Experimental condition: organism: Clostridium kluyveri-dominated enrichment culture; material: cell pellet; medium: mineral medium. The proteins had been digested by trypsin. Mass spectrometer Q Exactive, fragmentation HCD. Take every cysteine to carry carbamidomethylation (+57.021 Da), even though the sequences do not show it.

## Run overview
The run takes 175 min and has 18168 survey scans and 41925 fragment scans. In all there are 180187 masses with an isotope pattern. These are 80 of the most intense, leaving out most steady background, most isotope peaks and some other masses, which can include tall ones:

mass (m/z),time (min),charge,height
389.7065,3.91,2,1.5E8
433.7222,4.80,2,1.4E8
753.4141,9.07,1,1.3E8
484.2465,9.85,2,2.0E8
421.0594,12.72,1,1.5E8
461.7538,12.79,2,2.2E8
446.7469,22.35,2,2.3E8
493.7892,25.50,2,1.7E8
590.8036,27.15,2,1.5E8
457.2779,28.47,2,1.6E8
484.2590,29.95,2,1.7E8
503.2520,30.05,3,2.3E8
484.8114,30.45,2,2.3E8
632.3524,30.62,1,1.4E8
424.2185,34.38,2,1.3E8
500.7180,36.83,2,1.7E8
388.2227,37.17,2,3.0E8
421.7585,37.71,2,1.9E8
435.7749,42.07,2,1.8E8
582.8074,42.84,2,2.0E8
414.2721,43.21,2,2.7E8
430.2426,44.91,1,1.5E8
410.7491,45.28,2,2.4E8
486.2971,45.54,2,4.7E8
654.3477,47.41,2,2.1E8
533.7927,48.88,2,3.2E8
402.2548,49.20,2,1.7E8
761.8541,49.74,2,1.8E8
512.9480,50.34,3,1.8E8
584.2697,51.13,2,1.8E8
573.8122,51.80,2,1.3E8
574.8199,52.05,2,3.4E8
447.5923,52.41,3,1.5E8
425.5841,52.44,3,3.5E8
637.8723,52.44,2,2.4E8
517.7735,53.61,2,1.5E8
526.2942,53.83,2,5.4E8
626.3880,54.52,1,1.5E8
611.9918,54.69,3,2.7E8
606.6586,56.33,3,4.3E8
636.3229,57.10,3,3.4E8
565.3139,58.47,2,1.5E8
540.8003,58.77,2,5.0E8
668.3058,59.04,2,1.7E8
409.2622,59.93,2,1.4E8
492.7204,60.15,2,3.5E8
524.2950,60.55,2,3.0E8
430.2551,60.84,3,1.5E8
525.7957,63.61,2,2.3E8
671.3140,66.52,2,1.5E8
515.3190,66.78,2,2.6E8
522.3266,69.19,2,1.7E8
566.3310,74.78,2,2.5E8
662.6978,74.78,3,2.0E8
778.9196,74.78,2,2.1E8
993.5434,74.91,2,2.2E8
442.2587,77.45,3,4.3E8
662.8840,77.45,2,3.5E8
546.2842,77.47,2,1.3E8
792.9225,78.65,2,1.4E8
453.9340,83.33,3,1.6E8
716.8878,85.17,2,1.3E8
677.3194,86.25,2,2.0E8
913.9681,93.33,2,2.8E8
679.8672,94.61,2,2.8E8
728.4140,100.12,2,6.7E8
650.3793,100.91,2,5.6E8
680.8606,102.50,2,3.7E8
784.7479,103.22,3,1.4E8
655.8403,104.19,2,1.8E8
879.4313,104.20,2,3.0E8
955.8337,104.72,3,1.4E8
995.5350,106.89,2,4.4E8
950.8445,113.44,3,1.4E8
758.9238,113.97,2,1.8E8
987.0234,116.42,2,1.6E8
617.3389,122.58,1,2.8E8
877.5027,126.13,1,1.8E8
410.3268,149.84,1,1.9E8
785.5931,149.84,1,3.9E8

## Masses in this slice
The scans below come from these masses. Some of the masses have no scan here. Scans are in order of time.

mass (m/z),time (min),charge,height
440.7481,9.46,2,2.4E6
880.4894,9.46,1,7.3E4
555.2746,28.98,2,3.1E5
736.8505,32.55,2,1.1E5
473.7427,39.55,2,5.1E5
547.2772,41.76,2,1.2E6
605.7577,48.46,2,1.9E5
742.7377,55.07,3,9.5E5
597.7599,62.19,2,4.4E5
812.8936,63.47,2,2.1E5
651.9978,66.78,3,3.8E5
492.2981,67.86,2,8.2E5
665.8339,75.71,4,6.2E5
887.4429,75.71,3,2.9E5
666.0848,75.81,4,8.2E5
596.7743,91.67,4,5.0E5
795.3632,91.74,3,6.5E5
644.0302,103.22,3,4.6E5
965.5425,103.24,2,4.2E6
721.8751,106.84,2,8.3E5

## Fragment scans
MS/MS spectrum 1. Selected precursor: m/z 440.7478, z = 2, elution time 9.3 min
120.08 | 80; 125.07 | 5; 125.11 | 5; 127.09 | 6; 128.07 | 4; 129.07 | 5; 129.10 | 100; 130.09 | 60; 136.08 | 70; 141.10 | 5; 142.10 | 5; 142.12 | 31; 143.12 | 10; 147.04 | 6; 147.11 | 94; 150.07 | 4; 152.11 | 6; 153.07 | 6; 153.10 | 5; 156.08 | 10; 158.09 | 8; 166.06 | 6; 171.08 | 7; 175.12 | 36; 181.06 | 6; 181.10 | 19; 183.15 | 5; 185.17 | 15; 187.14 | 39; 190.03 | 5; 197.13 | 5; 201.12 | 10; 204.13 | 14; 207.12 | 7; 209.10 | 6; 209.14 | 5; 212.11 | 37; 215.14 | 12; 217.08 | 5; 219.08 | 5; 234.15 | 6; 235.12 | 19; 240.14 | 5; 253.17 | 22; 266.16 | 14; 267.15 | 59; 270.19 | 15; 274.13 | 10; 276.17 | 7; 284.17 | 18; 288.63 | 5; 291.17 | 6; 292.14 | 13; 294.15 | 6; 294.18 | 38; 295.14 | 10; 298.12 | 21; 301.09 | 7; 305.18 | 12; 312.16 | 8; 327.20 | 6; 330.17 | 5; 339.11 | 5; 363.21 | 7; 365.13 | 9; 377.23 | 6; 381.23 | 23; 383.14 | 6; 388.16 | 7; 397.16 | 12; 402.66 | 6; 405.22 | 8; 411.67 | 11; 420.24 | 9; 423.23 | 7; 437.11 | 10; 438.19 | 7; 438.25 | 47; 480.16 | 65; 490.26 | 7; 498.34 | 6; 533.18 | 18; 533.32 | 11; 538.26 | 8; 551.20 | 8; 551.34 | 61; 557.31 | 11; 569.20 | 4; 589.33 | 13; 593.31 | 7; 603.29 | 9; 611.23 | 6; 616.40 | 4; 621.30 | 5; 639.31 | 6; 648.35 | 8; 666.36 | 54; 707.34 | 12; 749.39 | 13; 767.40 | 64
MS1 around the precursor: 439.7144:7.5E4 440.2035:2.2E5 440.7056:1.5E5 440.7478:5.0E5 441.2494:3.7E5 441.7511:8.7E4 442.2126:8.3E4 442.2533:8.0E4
Proposed sequence: ITDIGPHK [99%]
Annotated peaks: 129.10 -> y1-H2O, 130.09 -> y1-NH3, 147.11 -> y1, 187.14 -> a2, 197.13 -> b2-H2O, 215.14 -> b2, 266.16 -> y2-H2O, 267.15 -> y2-NH3, 276.17 -> y5++, 284.17 -> y2, 312.16 -> b3-H2O, 330.17 -> b3, 363.21 -> y3-H2O, 381.23 -> y3, 405.22 -> internal-IGPH, 420.24 -> y4-H2O, 438.25 -> y4, 551.34 -> y5, 648.35 -> y6-H2O, 666.36 -> y6, 749.39 -> y7-H2O, 767.40 -> y7

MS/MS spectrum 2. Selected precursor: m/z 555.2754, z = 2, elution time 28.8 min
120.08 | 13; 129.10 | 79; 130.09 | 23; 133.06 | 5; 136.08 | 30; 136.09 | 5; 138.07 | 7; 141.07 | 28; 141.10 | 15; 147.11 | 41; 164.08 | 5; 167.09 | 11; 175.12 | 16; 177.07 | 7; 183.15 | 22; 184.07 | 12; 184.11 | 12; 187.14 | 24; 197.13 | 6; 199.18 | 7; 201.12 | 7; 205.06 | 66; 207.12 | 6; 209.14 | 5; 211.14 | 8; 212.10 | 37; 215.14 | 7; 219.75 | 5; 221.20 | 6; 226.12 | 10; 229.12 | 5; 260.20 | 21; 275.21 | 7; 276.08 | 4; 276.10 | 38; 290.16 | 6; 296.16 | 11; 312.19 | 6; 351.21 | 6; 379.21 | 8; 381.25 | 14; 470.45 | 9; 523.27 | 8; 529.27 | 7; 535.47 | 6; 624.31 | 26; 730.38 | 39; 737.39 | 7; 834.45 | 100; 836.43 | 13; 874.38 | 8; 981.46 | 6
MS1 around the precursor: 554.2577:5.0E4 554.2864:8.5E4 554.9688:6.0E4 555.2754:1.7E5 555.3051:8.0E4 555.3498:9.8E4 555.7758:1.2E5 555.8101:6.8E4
Proposed sequence: M[+15.9949]GAPITAYNR [99%]
Annotated peaks: 136.08 -> Y immonium, 141.07 -> b2-CH4SO, 175.12 -> y1, 177.07 -> a2, 205.06 -> b2, 212.10 -> b3-CH4SO, 226.12 -> internal-GAP, 276.10 -> b3, 312.19 -> internal-PIT, 523.27 -> y4, 624.31 -> y5, 737.39 -> y6, 834.45 -> y7

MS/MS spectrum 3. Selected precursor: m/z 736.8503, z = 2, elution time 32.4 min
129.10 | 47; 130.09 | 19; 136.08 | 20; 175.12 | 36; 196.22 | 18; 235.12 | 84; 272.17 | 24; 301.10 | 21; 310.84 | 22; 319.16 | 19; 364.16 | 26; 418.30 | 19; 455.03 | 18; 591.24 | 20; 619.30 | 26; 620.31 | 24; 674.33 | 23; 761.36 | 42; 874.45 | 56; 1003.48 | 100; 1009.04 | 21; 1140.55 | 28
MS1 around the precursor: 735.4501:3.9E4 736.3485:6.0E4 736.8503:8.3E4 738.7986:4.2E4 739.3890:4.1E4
Proposed sequence: SFPHELSGGEQQR at M+1 [99%]
Annotated peaks: 175.12 -> y1, 235.12 -> internal-PH, 619.30 -> y11++, 674.33 -> y6, 761.36 -> y7, 874.45 -> y8, 1003.48 -> y9, 1140.55 -> y10

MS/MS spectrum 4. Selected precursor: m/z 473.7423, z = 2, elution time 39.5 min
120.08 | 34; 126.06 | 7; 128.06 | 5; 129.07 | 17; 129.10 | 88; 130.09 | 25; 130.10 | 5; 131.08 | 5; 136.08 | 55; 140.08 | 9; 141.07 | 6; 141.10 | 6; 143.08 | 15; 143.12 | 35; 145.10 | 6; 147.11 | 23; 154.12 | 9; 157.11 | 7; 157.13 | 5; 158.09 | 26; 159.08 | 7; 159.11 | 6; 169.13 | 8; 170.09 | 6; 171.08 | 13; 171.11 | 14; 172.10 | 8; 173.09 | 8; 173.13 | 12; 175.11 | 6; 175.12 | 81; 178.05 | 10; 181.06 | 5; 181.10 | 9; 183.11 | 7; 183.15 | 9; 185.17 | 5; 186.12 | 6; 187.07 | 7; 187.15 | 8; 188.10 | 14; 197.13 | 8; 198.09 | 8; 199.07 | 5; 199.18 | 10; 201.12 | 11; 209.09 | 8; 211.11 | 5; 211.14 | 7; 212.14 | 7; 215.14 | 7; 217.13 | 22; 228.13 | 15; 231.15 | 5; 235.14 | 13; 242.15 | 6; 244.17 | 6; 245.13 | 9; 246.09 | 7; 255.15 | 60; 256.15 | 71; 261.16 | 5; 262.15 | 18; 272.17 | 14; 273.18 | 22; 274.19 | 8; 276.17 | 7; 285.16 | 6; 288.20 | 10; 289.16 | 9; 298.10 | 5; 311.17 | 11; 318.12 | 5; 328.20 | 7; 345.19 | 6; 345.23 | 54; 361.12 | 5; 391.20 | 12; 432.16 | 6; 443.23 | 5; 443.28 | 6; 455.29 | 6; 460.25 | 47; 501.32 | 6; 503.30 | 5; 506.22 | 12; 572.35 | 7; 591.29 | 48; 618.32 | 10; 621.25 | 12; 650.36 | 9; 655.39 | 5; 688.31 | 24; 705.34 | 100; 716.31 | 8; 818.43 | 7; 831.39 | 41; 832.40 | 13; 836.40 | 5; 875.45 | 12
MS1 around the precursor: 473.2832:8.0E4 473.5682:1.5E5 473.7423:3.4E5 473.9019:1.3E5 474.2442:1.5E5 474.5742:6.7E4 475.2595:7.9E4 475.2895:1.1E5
Proposed sequence: AGINMDAVR [99%]
Annotated peaks: 129.07 -> b2, 157.11 -> y1-H2O, 158.09 -> y1-NH3, 175.12 -> y1, 242.15 -> b3, 274.19 -> y2, 285.16 -> internal-GIN, 328.20 -> y3-NH3, 345.23 -> y3, 361.12 -> internal-NMD, 432.16 -> internal-NMDA, 443.23 -> y4-NH3, 460.25 -> y4, 591.29 -> y5, 688.31 -> y6-NH3, 705.34 -> y6, 818.43 -> y7, 875.45 -> y8

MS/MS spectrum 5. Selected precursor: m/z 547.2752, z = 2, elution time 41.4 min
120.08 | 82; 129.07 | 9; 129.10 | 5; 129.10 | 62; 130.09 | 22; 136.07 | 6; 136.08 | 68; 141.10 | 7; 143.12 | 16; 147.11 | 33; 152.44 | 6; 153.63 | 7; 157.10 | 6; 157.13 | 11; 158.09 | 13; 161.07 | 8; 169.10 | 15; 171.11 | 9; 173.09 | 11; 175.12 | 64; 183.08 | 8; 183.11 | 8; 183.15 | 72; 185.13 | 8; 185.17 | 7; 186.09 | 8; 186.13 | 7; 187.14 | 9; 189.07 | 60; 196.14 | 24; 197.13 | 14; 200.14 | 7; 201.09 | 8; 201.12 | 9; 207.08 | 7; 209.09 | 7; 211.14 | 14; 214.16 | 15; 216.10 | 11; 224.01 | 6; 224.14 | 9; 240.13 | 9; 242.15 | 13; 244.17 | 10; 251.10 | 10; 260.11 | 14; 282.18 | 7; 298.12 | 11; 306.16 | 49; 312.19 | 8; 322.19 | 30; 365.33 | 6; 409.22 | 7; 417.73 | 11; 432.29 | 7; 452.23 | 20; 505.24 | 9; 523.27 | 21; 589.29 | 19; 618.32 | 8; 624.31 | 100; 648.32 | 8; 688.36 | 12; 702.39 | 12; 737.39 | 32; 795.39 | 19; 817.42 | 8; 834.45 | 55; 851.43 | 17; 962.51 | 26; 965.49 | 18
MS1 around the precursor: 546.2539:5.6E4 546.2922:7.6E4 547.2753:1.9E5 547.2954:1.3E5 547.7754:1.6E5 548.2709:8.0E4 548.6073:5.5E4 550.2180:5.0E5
Against scan 2, this peptide measures about 16.00 Da lighter. Shared peaks include that scan's y1, y4, y5, y6 and y7. Shifted by that mass: scan 2's b2 to 189.07, b3 to 260.11.
Proposed sequence: MGAPITAYNR [99%]
Annotated peaks: 136.08 -> Y immonium, 158.09 -> y1-NH3, 161.07 -> a2, 175.12 -> y1, 189.07 -> b2, 260.11 -> b3, 282.18 -> internal-API, 312.19 -> internal-PIT, 417.73 -> y7++, 452.23 -> y3, 523.27 -> y4, 624.31 -> y5, 737.39 -> y6, 817.42 -> y7-NH3, 834.45 -> y7, 962.51 -> y9

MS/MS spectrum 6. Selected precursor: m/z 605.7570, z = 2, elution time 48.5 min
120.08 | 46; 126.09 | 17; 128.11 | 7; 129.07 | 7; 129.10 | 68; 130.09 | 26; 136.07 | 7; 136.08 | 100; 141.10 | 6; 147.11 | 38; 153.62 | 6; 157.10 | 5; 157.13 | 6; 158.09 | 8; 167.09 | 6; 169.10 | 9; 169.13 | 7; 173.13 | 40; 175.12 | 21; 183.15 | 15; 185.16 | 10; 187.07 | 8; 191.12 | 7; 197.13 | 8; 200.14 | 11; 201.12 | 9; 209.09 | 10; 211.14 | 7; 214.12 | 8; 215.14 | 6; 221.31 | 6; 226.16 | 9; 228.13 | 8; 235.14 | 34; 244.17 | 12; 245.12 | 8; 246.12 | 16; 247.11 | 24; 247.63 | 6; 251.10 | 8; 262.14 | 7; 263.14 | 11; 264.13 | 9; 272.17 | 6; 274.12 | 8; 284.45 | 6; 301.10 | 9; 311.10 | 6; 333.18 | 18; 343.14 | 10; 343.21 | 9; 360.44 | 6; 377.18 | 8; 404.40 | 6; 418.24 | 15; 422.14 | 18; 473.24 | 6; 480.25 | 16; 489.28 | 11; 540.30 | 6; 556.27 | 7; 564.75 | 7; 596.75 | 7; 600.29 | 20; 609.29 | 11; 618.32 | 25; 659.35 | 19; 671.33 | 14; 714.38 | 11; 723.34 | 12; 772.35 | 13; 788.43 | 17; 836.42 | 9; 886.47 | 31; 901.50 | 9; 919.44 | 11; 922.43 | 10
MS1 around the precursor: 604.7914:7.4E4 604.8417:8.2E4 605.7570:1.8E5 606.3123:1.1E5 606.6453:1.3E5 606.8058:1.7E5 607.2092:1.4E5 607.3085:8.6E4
Proposed sequence: QYM[+15.9949]YEFADK [99%]
Annotated peaks: 120.08 -> F immonium, 129.10 -> y1-H2O, 130.09 -> y1-NH3, 136.08 -> Y immonium, 147.11 -> y1, 262.14 -> y2, 264.13 -> a2, 274.12 -> b2-H2O, 333.18 -> y3, 422.14 -> b3-NH3, 480.25 -> y4, 596.75 -> parent-H2O++, 609.29 -> y5, 772.35 -> y6

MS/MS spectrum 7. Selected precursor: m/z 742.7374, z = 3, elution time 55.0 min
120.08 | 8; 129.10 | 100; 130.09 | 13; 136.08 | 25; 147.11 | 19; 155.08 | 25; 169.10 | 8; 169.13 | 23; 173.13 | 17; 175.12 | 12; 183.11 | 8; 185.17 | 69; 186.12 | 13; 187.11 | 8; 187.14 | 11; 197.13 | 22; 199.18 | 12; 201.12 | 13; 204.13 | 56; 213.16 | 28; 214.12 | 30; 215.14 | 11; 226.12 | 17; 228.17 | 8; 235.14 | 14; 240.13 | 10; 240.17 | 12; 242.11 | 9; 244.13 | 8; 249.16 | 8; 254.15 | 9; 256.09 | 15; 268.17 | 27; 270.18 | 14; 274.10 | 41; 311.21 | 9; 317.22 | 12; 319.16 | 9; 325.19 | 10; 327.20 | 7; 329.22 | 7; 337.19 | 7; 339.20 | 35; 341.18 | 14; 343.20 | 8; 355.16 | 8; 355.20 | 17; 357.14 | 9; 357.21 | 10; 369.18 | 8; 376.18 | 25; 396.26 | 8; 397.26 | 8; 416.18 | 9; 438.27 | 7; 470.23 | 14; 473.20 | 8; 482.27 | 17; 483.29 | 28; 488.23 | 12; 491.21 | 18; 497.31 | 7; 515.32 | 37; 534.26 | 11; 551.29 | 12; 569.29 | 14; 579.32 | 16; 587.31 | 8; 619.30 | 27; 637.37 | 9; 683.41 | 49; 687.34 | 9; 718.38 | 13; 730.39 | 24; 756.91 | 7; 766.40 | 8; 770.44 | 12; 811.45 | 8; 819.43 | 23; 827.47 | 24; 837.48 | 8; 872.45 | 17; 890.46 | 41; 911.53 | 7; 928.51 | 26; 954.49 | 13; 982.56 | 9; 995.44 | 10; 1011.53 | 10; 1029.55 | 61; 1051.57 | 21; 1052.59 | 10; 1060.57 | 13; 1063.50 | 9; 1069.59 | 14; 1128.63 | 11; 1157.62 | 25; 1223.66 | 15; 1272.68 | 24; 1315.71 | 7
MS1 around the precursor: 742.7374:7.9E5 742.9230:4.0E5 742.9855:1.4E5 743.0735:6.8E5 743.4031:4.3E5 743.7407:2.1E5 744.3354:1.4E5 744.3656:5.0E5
Proposed sequence: GDTITVKPVASPGIATVKDGN[+0.9840]GK [99%]
Annotated peaks: 129.10 -> y1-H2O, 130.09 -> y1-NH3, 147.11 -> y1, 186.12 -> y2-H2O, 187.11 -> y2-NH3, 204.13 -> y2, 242.11 -> internal-SPG, 256.09 -> b3-H2O, 268.17 -> internal-PVA, 274.10 -> b3, 311.21 -> internal-TVK-H2O, 319.16 -> y3, 329.22 -> internal-TVK, 339.20 -> internal-PGIA, 343.20 -> internal-VKD, 355.20 -> internal-PVAS, 369.18 -> b4-H2O, 376.18 -> y4, 396.26 -> internal-KPVA, 416.18 -> internal-KDGN[+0.9840], 470.23 -> b5-H2O, 473.20 -> y5-H2O, 488.23 -> b5, 491.21 -> y5, 569.29 -> b6-H2O, 579.32 -> y12++, 587.31 -> b6, 619.30 -> y6, 718.38 -> y7, 811.45 -> y17-H2O++, 819.43 -> y8, 872.45 -> y9-H2O, 890.46 -> y9, 911.53 -> b9, 982.56 -> b10, 1051.57 -> b11-H2O, 1060.57 -> y11, 1069.59 -> b11, 1157.62 -> y12, 1223.66 -> b13, 1315.71 -> y14

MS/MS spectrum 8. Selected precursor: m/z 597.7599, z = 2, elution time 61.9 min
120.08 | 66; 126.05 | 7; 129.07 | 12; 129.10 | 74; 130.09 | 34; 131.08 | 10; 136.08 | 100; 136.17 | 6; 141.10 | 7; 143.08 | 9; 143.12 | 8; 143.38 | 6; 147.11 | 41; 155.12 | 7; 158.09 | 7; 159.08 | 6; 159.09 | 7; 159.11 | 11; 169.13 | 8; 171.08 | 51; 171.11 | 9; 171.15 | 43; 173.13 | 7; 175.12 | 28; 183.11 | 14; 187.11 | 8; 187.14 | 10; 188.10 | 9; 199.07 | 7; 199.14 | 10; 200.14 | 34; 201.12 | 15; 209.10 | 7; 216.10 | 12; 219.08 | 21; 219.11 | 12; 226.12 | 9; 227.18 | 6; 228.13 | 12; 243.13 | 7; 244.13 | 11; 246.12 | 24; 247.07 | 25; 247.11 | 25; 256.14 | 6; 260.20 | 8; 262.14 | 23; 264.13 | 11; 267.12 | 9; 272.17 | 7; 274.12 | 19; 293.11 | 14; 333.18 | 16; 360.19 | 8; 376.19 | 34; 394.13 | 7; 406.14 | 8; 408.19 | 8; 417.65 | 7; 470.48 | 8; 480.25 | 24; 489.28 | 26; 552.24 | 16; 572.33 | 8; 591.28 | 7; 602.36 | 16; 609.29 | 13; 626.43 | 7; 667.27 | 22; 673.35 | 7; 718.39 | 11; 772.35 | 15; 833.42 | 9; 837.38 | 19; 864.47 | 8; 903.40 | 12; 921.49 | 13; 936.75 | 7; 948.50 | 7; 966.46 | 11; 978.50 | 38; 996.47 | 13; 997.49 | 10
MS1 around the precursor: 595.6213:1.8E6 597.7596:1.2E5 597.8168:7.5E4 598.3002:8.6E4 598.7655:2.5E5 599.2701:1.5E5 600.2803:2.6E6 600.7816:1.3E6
Relative to scan 6, this peptide measures about 15.99 Da lighter. The peaks in common include that scan's y1, y2, y3, y4, y5 and y6.
Proposed sequence: QYMYEFADK [99%]
Annotated peaks: 120.08 -> F immonium, 129.10 -> y1-H2O, 130.09 -> y1-NH3, 136.08 -> Y immonium, 147.11 -> y1, 244.13 -> y2-H2O, 262.14 -> y2, 264.13 -> a2, 274.12 -> b2-H2O, 333.18 -> y3, 406.14 -> b3-NH3, 480.25 -> y4, 591.28 -> y5-H2O, 609.29 -> y5, 772.35 -> y6

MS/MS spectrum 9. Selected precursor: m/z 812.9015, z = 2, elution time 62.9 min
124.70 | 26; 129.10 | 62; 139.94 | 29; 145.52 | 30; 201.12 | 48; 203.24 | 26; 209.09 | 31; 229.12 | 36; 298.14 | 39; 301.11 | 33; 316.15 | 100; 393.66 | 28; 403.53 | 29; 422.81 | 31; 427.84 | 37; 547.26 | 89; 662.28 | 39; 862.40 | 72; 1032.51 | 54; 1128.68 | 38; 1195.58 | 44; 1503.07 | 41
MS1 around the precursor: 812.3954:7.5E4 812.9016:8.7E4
Proposed sequence: VTDIYAVTVDGNSNR at M+1 [99%]
Annotated peaks: 201.12 -> b2, 229.12 -> internal-DI, 298.14 -> b3-H2O, 316.15 -> b3, 547.26 -> y5, 662.28 -> y6, 862.40 -> y8, 1032.51 -> y10, 1195.58 -> y11

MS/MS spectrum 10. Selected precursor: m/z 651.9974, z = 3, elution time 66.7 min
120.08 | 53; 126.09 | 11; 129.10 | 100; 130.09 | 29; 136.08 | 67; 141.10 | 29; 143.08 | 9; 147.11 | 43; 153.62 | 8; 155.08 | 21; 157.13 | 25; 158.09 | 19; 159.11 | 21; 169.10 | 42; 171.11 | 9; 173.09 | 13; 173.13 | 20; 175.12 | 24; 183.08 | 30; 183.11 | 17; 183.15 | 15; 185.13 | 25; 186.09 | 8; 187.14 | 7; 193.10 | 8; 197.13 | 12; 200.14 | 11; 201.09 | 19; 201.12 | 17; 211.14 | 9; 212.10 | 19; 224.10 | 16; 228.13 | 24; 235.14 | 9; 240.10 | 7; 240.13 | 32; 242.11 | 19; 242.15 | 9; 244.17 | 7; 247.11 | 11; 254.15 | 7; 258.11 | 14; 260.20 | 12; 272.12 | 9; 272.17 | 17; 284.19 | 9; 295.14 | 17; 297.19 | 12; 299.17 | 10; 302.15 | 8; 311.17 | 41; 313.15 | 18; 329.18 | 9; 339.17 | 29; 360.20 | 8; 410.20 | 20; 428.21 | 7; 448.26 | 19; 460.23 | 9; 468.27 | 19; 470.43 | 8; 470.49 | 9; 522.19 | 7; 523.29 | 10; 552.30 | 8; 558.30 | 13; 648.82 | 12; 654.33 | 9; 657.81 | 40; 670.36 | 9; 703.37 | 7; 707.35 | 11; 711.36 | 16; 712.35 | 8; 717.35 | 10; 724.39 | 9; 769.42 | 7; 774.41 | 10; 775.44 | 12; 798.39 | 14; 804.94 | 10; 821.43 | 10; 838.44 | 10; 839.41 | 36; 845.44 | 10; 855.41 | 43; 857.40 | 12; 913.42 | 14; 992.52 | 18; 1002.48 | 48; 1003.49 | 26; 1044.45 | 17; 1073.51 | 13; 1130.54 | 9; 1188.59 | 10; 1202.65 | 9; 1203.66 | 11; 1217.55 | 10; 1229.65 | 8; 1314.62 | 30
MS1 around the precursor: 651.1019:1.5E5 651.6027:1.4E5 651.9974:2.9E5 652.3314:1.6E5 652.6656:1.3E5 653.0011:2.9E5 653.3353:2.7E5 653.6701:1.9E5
Proposed sequence: EAGVAIVPGSAFGSGGEGHVR [99%]
Annotated peaks: 120.08 -> F immonium, 158.09 -> y1-NH3, 173.09 -> a2, 175.12 -> y1, 183.08 -> b2-H2O, 201.09 -> b2, 224.10 -> internal-PGS-H2O, 228.13 -> internal-AGV, 240.10 -> b3-H2O, 242.11 -> internal-PGS, 254.15 -> internal-VPG, 258.11 -> b3, 299.17 -> internal-AGVA, 313.15 -> internal-PGSA, 339.17 -> b4-H2O, 410.20 -> b5-H2O, 428.21 -> b5, 468.27 -> y4, 523.29 -> b6-H2O, 648.82 -> y14-H2O++, 654.33 -> y6, 657.81 -> y14++, 707.35 -> y15++, 711.36 -> y7, 798.39 -> y8, 855.41 -> y9, 1002.48 -> y10, 1073.51 -> y11, 1217.55 -> y13, 1314.62 -> y14

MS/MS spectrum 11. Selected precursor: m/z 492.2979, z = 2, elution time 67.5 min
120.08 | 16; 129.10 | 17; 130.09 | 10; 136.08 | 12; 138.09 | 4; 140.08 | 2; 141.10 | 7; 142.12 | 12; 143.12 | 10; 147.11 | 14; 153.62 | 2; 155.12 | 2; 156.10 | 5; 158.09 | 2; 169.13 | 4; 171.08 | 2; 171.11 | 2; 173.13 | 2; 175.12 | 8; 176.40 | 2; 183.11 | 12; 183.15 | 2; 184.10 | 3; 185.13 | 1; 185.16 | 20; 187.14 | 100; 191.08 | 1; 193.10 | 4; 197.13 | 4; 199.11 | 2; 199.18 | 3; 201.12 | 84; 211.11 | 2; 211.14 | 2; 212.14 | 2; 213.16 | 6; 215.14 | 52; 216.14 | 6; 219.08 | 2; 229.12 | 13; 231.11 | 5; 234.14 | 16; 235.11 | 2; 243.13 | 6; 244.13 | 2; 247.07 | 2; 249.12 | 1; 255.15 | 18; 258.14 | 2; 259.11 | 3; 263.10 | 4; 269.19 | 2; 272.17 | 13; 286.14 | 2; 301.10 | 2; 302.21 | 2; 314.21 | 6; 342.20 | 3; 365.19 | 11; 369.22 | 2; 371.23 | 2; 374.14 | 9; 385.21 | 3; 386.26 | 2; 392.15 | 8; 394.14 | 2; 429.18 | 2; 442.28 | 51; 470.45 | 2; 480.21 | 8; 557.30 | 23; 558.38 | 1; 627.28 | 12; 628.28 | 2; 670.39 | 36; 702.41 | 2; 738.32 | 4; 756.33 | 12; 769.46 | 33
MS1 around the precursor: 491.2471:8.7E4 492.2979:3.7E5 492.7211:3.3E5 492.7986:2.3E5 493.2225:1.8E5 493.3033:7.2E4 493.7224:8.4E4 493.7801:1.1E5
Proposed sequence: TLVIN[+0.9840]GIPR [99%]
Annotated peaks: 143.12 -> internal-GI-CO, 158.09 -> y1-NH3, 171.11 -> internal-GI, 175.12 -> y1, 183.15 -> internal-IP-CO, 185.16 -> internal-LV-CO, 187.14 -> a2, 197.13 -> b2-H2O, 201.12 -> internal-IN[+0.9840]-CO, 211.14 -> internal-IP, 213.16 -> internal-LV, 215.14 -> b2, 229.12 -> internal-IN[+0.9840], 255.15 -> y2-NH3, 272.17 -> y2, 286.14 -> internal-IN[+0.9840]G, 314.21 -> b3, 385.21 -> internal-VIN[+0.9840]G, 442.28 -> y4, 557.30 -> y5, 670.39 -> y6, 769.46 -> y7

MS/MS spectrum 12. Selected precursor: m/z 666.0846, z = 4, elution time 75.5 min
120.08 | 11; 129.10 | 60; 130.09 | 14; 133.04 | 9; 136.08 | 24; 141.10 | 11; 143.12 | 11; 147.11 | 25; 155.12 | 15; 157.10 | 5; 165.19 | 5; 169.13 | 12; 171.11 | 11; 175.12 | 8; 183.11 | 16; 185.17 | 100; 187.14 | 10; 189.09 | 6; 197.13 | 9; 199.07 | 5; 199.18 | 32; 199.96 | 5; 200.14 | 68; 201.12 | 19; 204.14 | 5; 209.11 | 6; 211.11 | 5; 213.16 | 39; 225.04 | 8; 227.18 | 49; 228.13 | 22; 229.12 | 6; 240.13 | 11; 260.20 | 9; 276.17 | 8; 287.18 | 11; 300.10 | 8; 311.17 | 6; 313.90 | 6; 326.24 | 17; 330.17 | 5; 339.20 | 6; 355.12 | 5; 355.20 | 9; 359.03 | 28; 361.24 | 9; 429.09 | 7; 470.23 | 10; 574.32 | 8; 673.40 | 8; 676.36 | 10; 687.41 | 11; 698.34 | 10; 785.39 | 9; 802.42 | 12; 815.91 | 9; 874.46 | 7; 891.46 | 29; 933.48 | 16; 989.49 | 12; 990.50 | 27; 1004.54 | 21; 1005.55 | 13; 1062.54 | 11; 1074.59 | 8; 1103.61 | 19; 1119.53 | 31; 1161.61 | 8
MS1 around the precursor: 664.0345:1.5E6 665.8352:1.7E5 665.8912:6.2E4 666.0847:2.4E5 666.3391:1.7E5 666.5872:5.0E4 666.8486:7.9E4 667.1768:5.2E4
Proposed sequence: NIESEKDLTPEKDVESEENLTLK at M+1 [90%]
Annotated peaks: 129.10 -> y1-H2O, 130.09 -> y1-NH3, 147.11 -> y1, 200.14 -> a2, 211.11 -> b2-NH3, 228.13 -> b2, 260.20 -> y2, 361.24 -> y3, 815.91 -> y14++, 933.48 -> y8, 1062.54 -> y9, 1161.61 -> y10

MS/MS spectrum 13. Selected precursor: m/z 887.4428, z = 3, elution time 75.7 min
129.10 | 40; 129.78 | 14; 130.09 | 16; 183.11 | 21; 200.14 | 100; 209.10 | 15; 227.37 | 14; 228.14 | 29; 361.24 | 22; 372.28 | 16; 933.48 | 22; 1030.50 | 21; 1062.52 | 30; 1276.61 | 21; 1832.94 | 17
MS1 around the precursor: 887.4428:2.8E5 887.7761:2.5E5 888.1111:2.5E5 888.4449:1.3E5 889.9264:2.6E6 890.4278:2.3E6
Proposed sequence: NIESEKDLTPEKDVESEENLTLK [90%]
Annotated peaks: 129.10 -> y1-H2O, 130.09 -> y1-NH3, 200.14 -> a2, 228.14 -> b2, 361.24 -> y3, 933.48 -> y8, 1030.50 -> b9, 1062.52 -> y9, 1276.61 -> y11

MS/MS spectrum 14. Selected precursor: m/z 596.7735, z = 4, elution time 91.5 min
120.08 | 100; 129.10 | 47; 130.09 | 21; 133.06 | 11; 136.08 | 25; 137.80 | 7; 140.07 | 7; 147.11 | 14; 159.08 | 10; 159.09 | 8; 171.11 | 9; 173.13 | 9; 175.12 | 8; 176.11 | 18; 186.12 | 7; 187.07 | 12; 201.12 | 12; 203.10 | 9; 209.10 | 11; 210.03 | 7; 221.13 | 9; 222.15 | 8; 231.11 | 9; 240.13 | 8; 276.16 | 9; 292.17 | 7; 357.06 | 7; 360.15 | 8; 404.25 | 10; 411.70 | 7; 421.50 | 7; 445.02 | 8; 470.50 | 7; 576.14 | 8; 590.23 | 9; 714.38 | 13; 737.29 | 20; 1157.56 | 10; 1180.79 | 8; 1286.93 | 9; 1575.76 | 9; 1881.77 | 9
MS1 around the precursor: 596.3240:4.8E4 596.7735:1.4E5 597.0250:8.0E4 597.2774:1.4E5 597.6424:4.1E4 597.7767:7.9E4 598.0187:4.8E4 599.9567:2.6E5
Proposed sequence: DCGKEFIFTEGEQEFYKEK [90%]
Annotated peaks: 120.08 -> F immonium, 129.10 -> y1-H2O, 130.09 -> y1-NH3, 136.08 -> Y immonium, 147.11 -> y1, 159.08 -> internal-EG-CO, 186.12 -> internal-GK, 187.07 -> internal-EG, 276.16 -> y2, 292.17 -> internal-YK, 360.15 -> b6-H2O++, 404.25 -> y3, 590.23 -> b5, 714.38 -> y5, 737.29 -> b6, 1157.56 -> y9

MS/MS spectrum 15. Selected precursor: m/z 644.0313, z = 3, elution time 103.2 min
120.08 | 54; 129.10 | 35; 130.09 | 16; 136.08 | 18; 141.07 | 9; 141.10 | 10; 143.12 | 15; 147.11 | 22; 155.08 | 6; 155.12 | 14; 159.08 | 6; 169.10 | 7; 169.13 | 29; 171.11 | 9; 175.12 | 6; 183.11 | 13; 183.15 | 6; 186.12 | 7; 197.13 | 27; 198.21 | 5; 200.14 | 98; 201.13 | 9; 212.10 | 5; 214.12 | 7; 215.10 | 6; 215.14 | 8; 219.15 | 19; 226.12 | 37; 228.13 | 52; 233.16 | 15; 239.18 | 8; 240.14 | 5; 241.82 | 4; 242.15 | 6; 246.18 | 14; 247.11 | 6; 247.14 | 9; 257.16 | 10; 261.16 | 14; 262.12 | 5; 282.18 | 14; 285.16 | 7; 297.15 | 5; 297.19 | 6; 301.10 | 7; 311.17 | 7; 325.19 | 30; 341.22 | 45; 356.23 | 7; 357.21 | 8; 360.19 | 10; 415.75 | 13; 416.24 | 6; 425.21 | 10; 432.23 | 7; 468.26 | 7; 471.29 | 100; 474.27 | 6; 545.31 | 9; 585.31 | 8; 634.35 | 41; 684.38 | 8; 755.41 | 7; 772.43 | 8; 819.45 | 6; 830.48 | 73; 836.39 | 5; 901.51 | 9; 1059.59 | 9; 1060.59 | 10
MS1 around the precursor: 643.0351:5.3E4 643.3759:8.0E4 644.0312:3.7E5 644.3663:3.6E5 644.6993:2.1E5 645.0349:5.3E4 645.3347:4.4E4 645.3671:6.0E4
Proposed sequence: NIIFVAGGVGTAPVYPQVK [99%]
Annotated peaks: 120.08 -> F immonium, 129.10 -> y1-H2O, 130.09 -> y1-NH3, 136.08 -> Y immonium, 141.07 -> internal-GT-H2O, 141.10 -> internal-AP-CO, 143.12 -> internal-VA-CO, 147.11 -> y1, 159.08 -> internal-GT, 169.10 -> internal-AP, 169.13 -> internal-PV-CO, 171.11 -> internal-VA, 197.13 -> internal-PV, 200.14 -> a2, 214.12 -> internal-GGV, 219.15 -> internal-FV-CO, 226.12 -> internal-PQ, 228.13 -> b2, 233.16 -> internal-IF-CO, 246.18 -> y2, 247.14 -> internal-FV, 261.16 -> internal-IF, 285.16 -> internal-VAGG, 325.19 -> internal-PQV, 341.22 -> b3, 356.23 -> y3-H2O, 357.21 -> y3-NH3, 360.19 -> internal-PVY, 415.75 -> y7++, 471.29 -> y4, 585.31 -> internal-PVYPQ, 634.35 -> y5, 755.41 -> b8-NH3, 772.43 -> b8, 830.48 -> y7, 901.51 -> y8, 1059.59 -> y10, 1060.59 -> y10 iso1

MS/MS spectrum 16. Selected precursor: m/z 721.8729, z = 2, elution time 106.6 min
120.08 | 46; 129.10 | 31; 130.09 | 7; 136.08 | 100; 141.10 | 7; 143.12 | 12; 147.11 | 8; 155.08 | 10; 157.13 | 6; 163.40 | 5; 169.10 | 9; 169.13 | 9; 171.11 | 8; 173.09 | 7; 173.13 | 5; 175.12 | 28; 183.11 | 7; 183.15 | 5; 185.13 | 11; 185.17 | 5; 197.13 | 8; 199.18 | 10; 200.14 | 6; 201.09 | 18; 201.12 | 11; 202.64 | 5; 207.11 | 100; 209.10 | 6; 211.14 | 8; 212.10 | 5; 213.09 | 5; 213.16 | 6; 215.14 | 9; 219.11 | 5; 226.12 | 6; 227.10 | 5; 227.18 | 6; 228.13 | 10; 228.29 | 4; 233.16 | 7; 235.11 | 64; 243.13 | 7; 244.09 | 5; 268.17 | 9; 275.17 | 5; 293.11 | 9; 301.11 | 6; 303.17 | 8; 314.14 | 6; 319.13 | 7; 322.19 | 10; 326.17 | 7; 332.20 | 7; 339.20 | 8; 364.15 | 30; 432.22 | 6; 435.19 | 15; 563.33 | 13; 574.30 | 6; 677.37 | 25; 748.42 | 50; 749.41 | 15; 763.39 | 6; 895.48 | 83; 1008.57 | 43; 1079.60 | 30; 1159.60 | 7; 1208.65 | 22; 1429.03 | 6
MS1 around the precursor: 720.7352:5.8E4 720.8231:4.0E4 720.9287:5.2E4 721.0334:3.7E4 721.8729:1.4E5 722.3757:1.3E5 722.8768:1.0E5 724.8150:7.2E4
Proposed sequence: AYEALFANQLFR [99%]
Annotated peaks: 120.08 -> F immonium, 136.08 -> Y immonium, 157.13 -> internal-AL-CO, 173.09 -> internal-EA-CO, 175.12 -> y1, 185.13 -> internal-AL, 201.09 -> internal-EA, 207.11 -> a2, 219.11 -> internal-FA, 235.11 -> b2, 293.11 -> internal-YE, 322.19 -> y2, 332.20 -> internal-ALF, 364.15 -> b3, 435.19 -> b4, 563.33 -> y4, 677.37 -> y5, 748.42 -> y6, 895.48 -> y7, 1008.57 -> y8, 1079.60 -> y9, 1208.65 -> y10

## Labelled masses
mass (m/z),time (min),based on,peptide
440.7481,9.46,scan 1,ITDIGPHK
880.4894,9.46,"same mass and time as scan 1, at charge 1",ITDIGPHK
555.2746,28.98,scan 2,M[+15.9949]GAPITAYNR
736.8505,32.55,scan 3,SFPHELSGGEQQR at M+1
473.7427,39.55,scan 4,AGINMDAVR
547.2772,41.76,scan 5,MGAPITAYNR
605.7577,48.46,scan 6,QYM[+15.9949]YEFADK
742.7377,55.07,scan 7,GDTITVKPVASPGIATVKDGN[+0.9840]GK
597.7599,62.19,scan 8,QYMYEFADK
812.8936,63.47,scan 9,VTDIYAVTVDGNSNR at M+1
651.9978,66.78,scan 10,EAGVAIVPGSAFGSGGEGHVR
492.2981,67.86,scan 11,TLVIN[+0.9840]GIPR
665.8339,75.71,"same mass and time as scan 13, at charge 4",NIESEKDLTPEKDVESEENLTLK
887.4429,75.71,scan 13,NIESEKDLTPEKDVESEENLTLK
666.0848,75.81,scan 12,NIESEKDLTPEKDVESEENLTLK at M+1
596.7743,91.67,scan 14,DCGKEFIFTEGEQEFYKEK
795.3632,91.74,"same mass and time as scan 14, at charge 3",DCGKEFIFTEGEQEFYKEK
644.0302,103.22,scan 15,NIIFVAGGVGTAPVYPQVK
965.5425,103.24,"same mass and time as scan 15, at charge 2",NIIFVAGGVGTAPVYPQVK
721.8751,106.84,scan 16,AYEALFANQLFR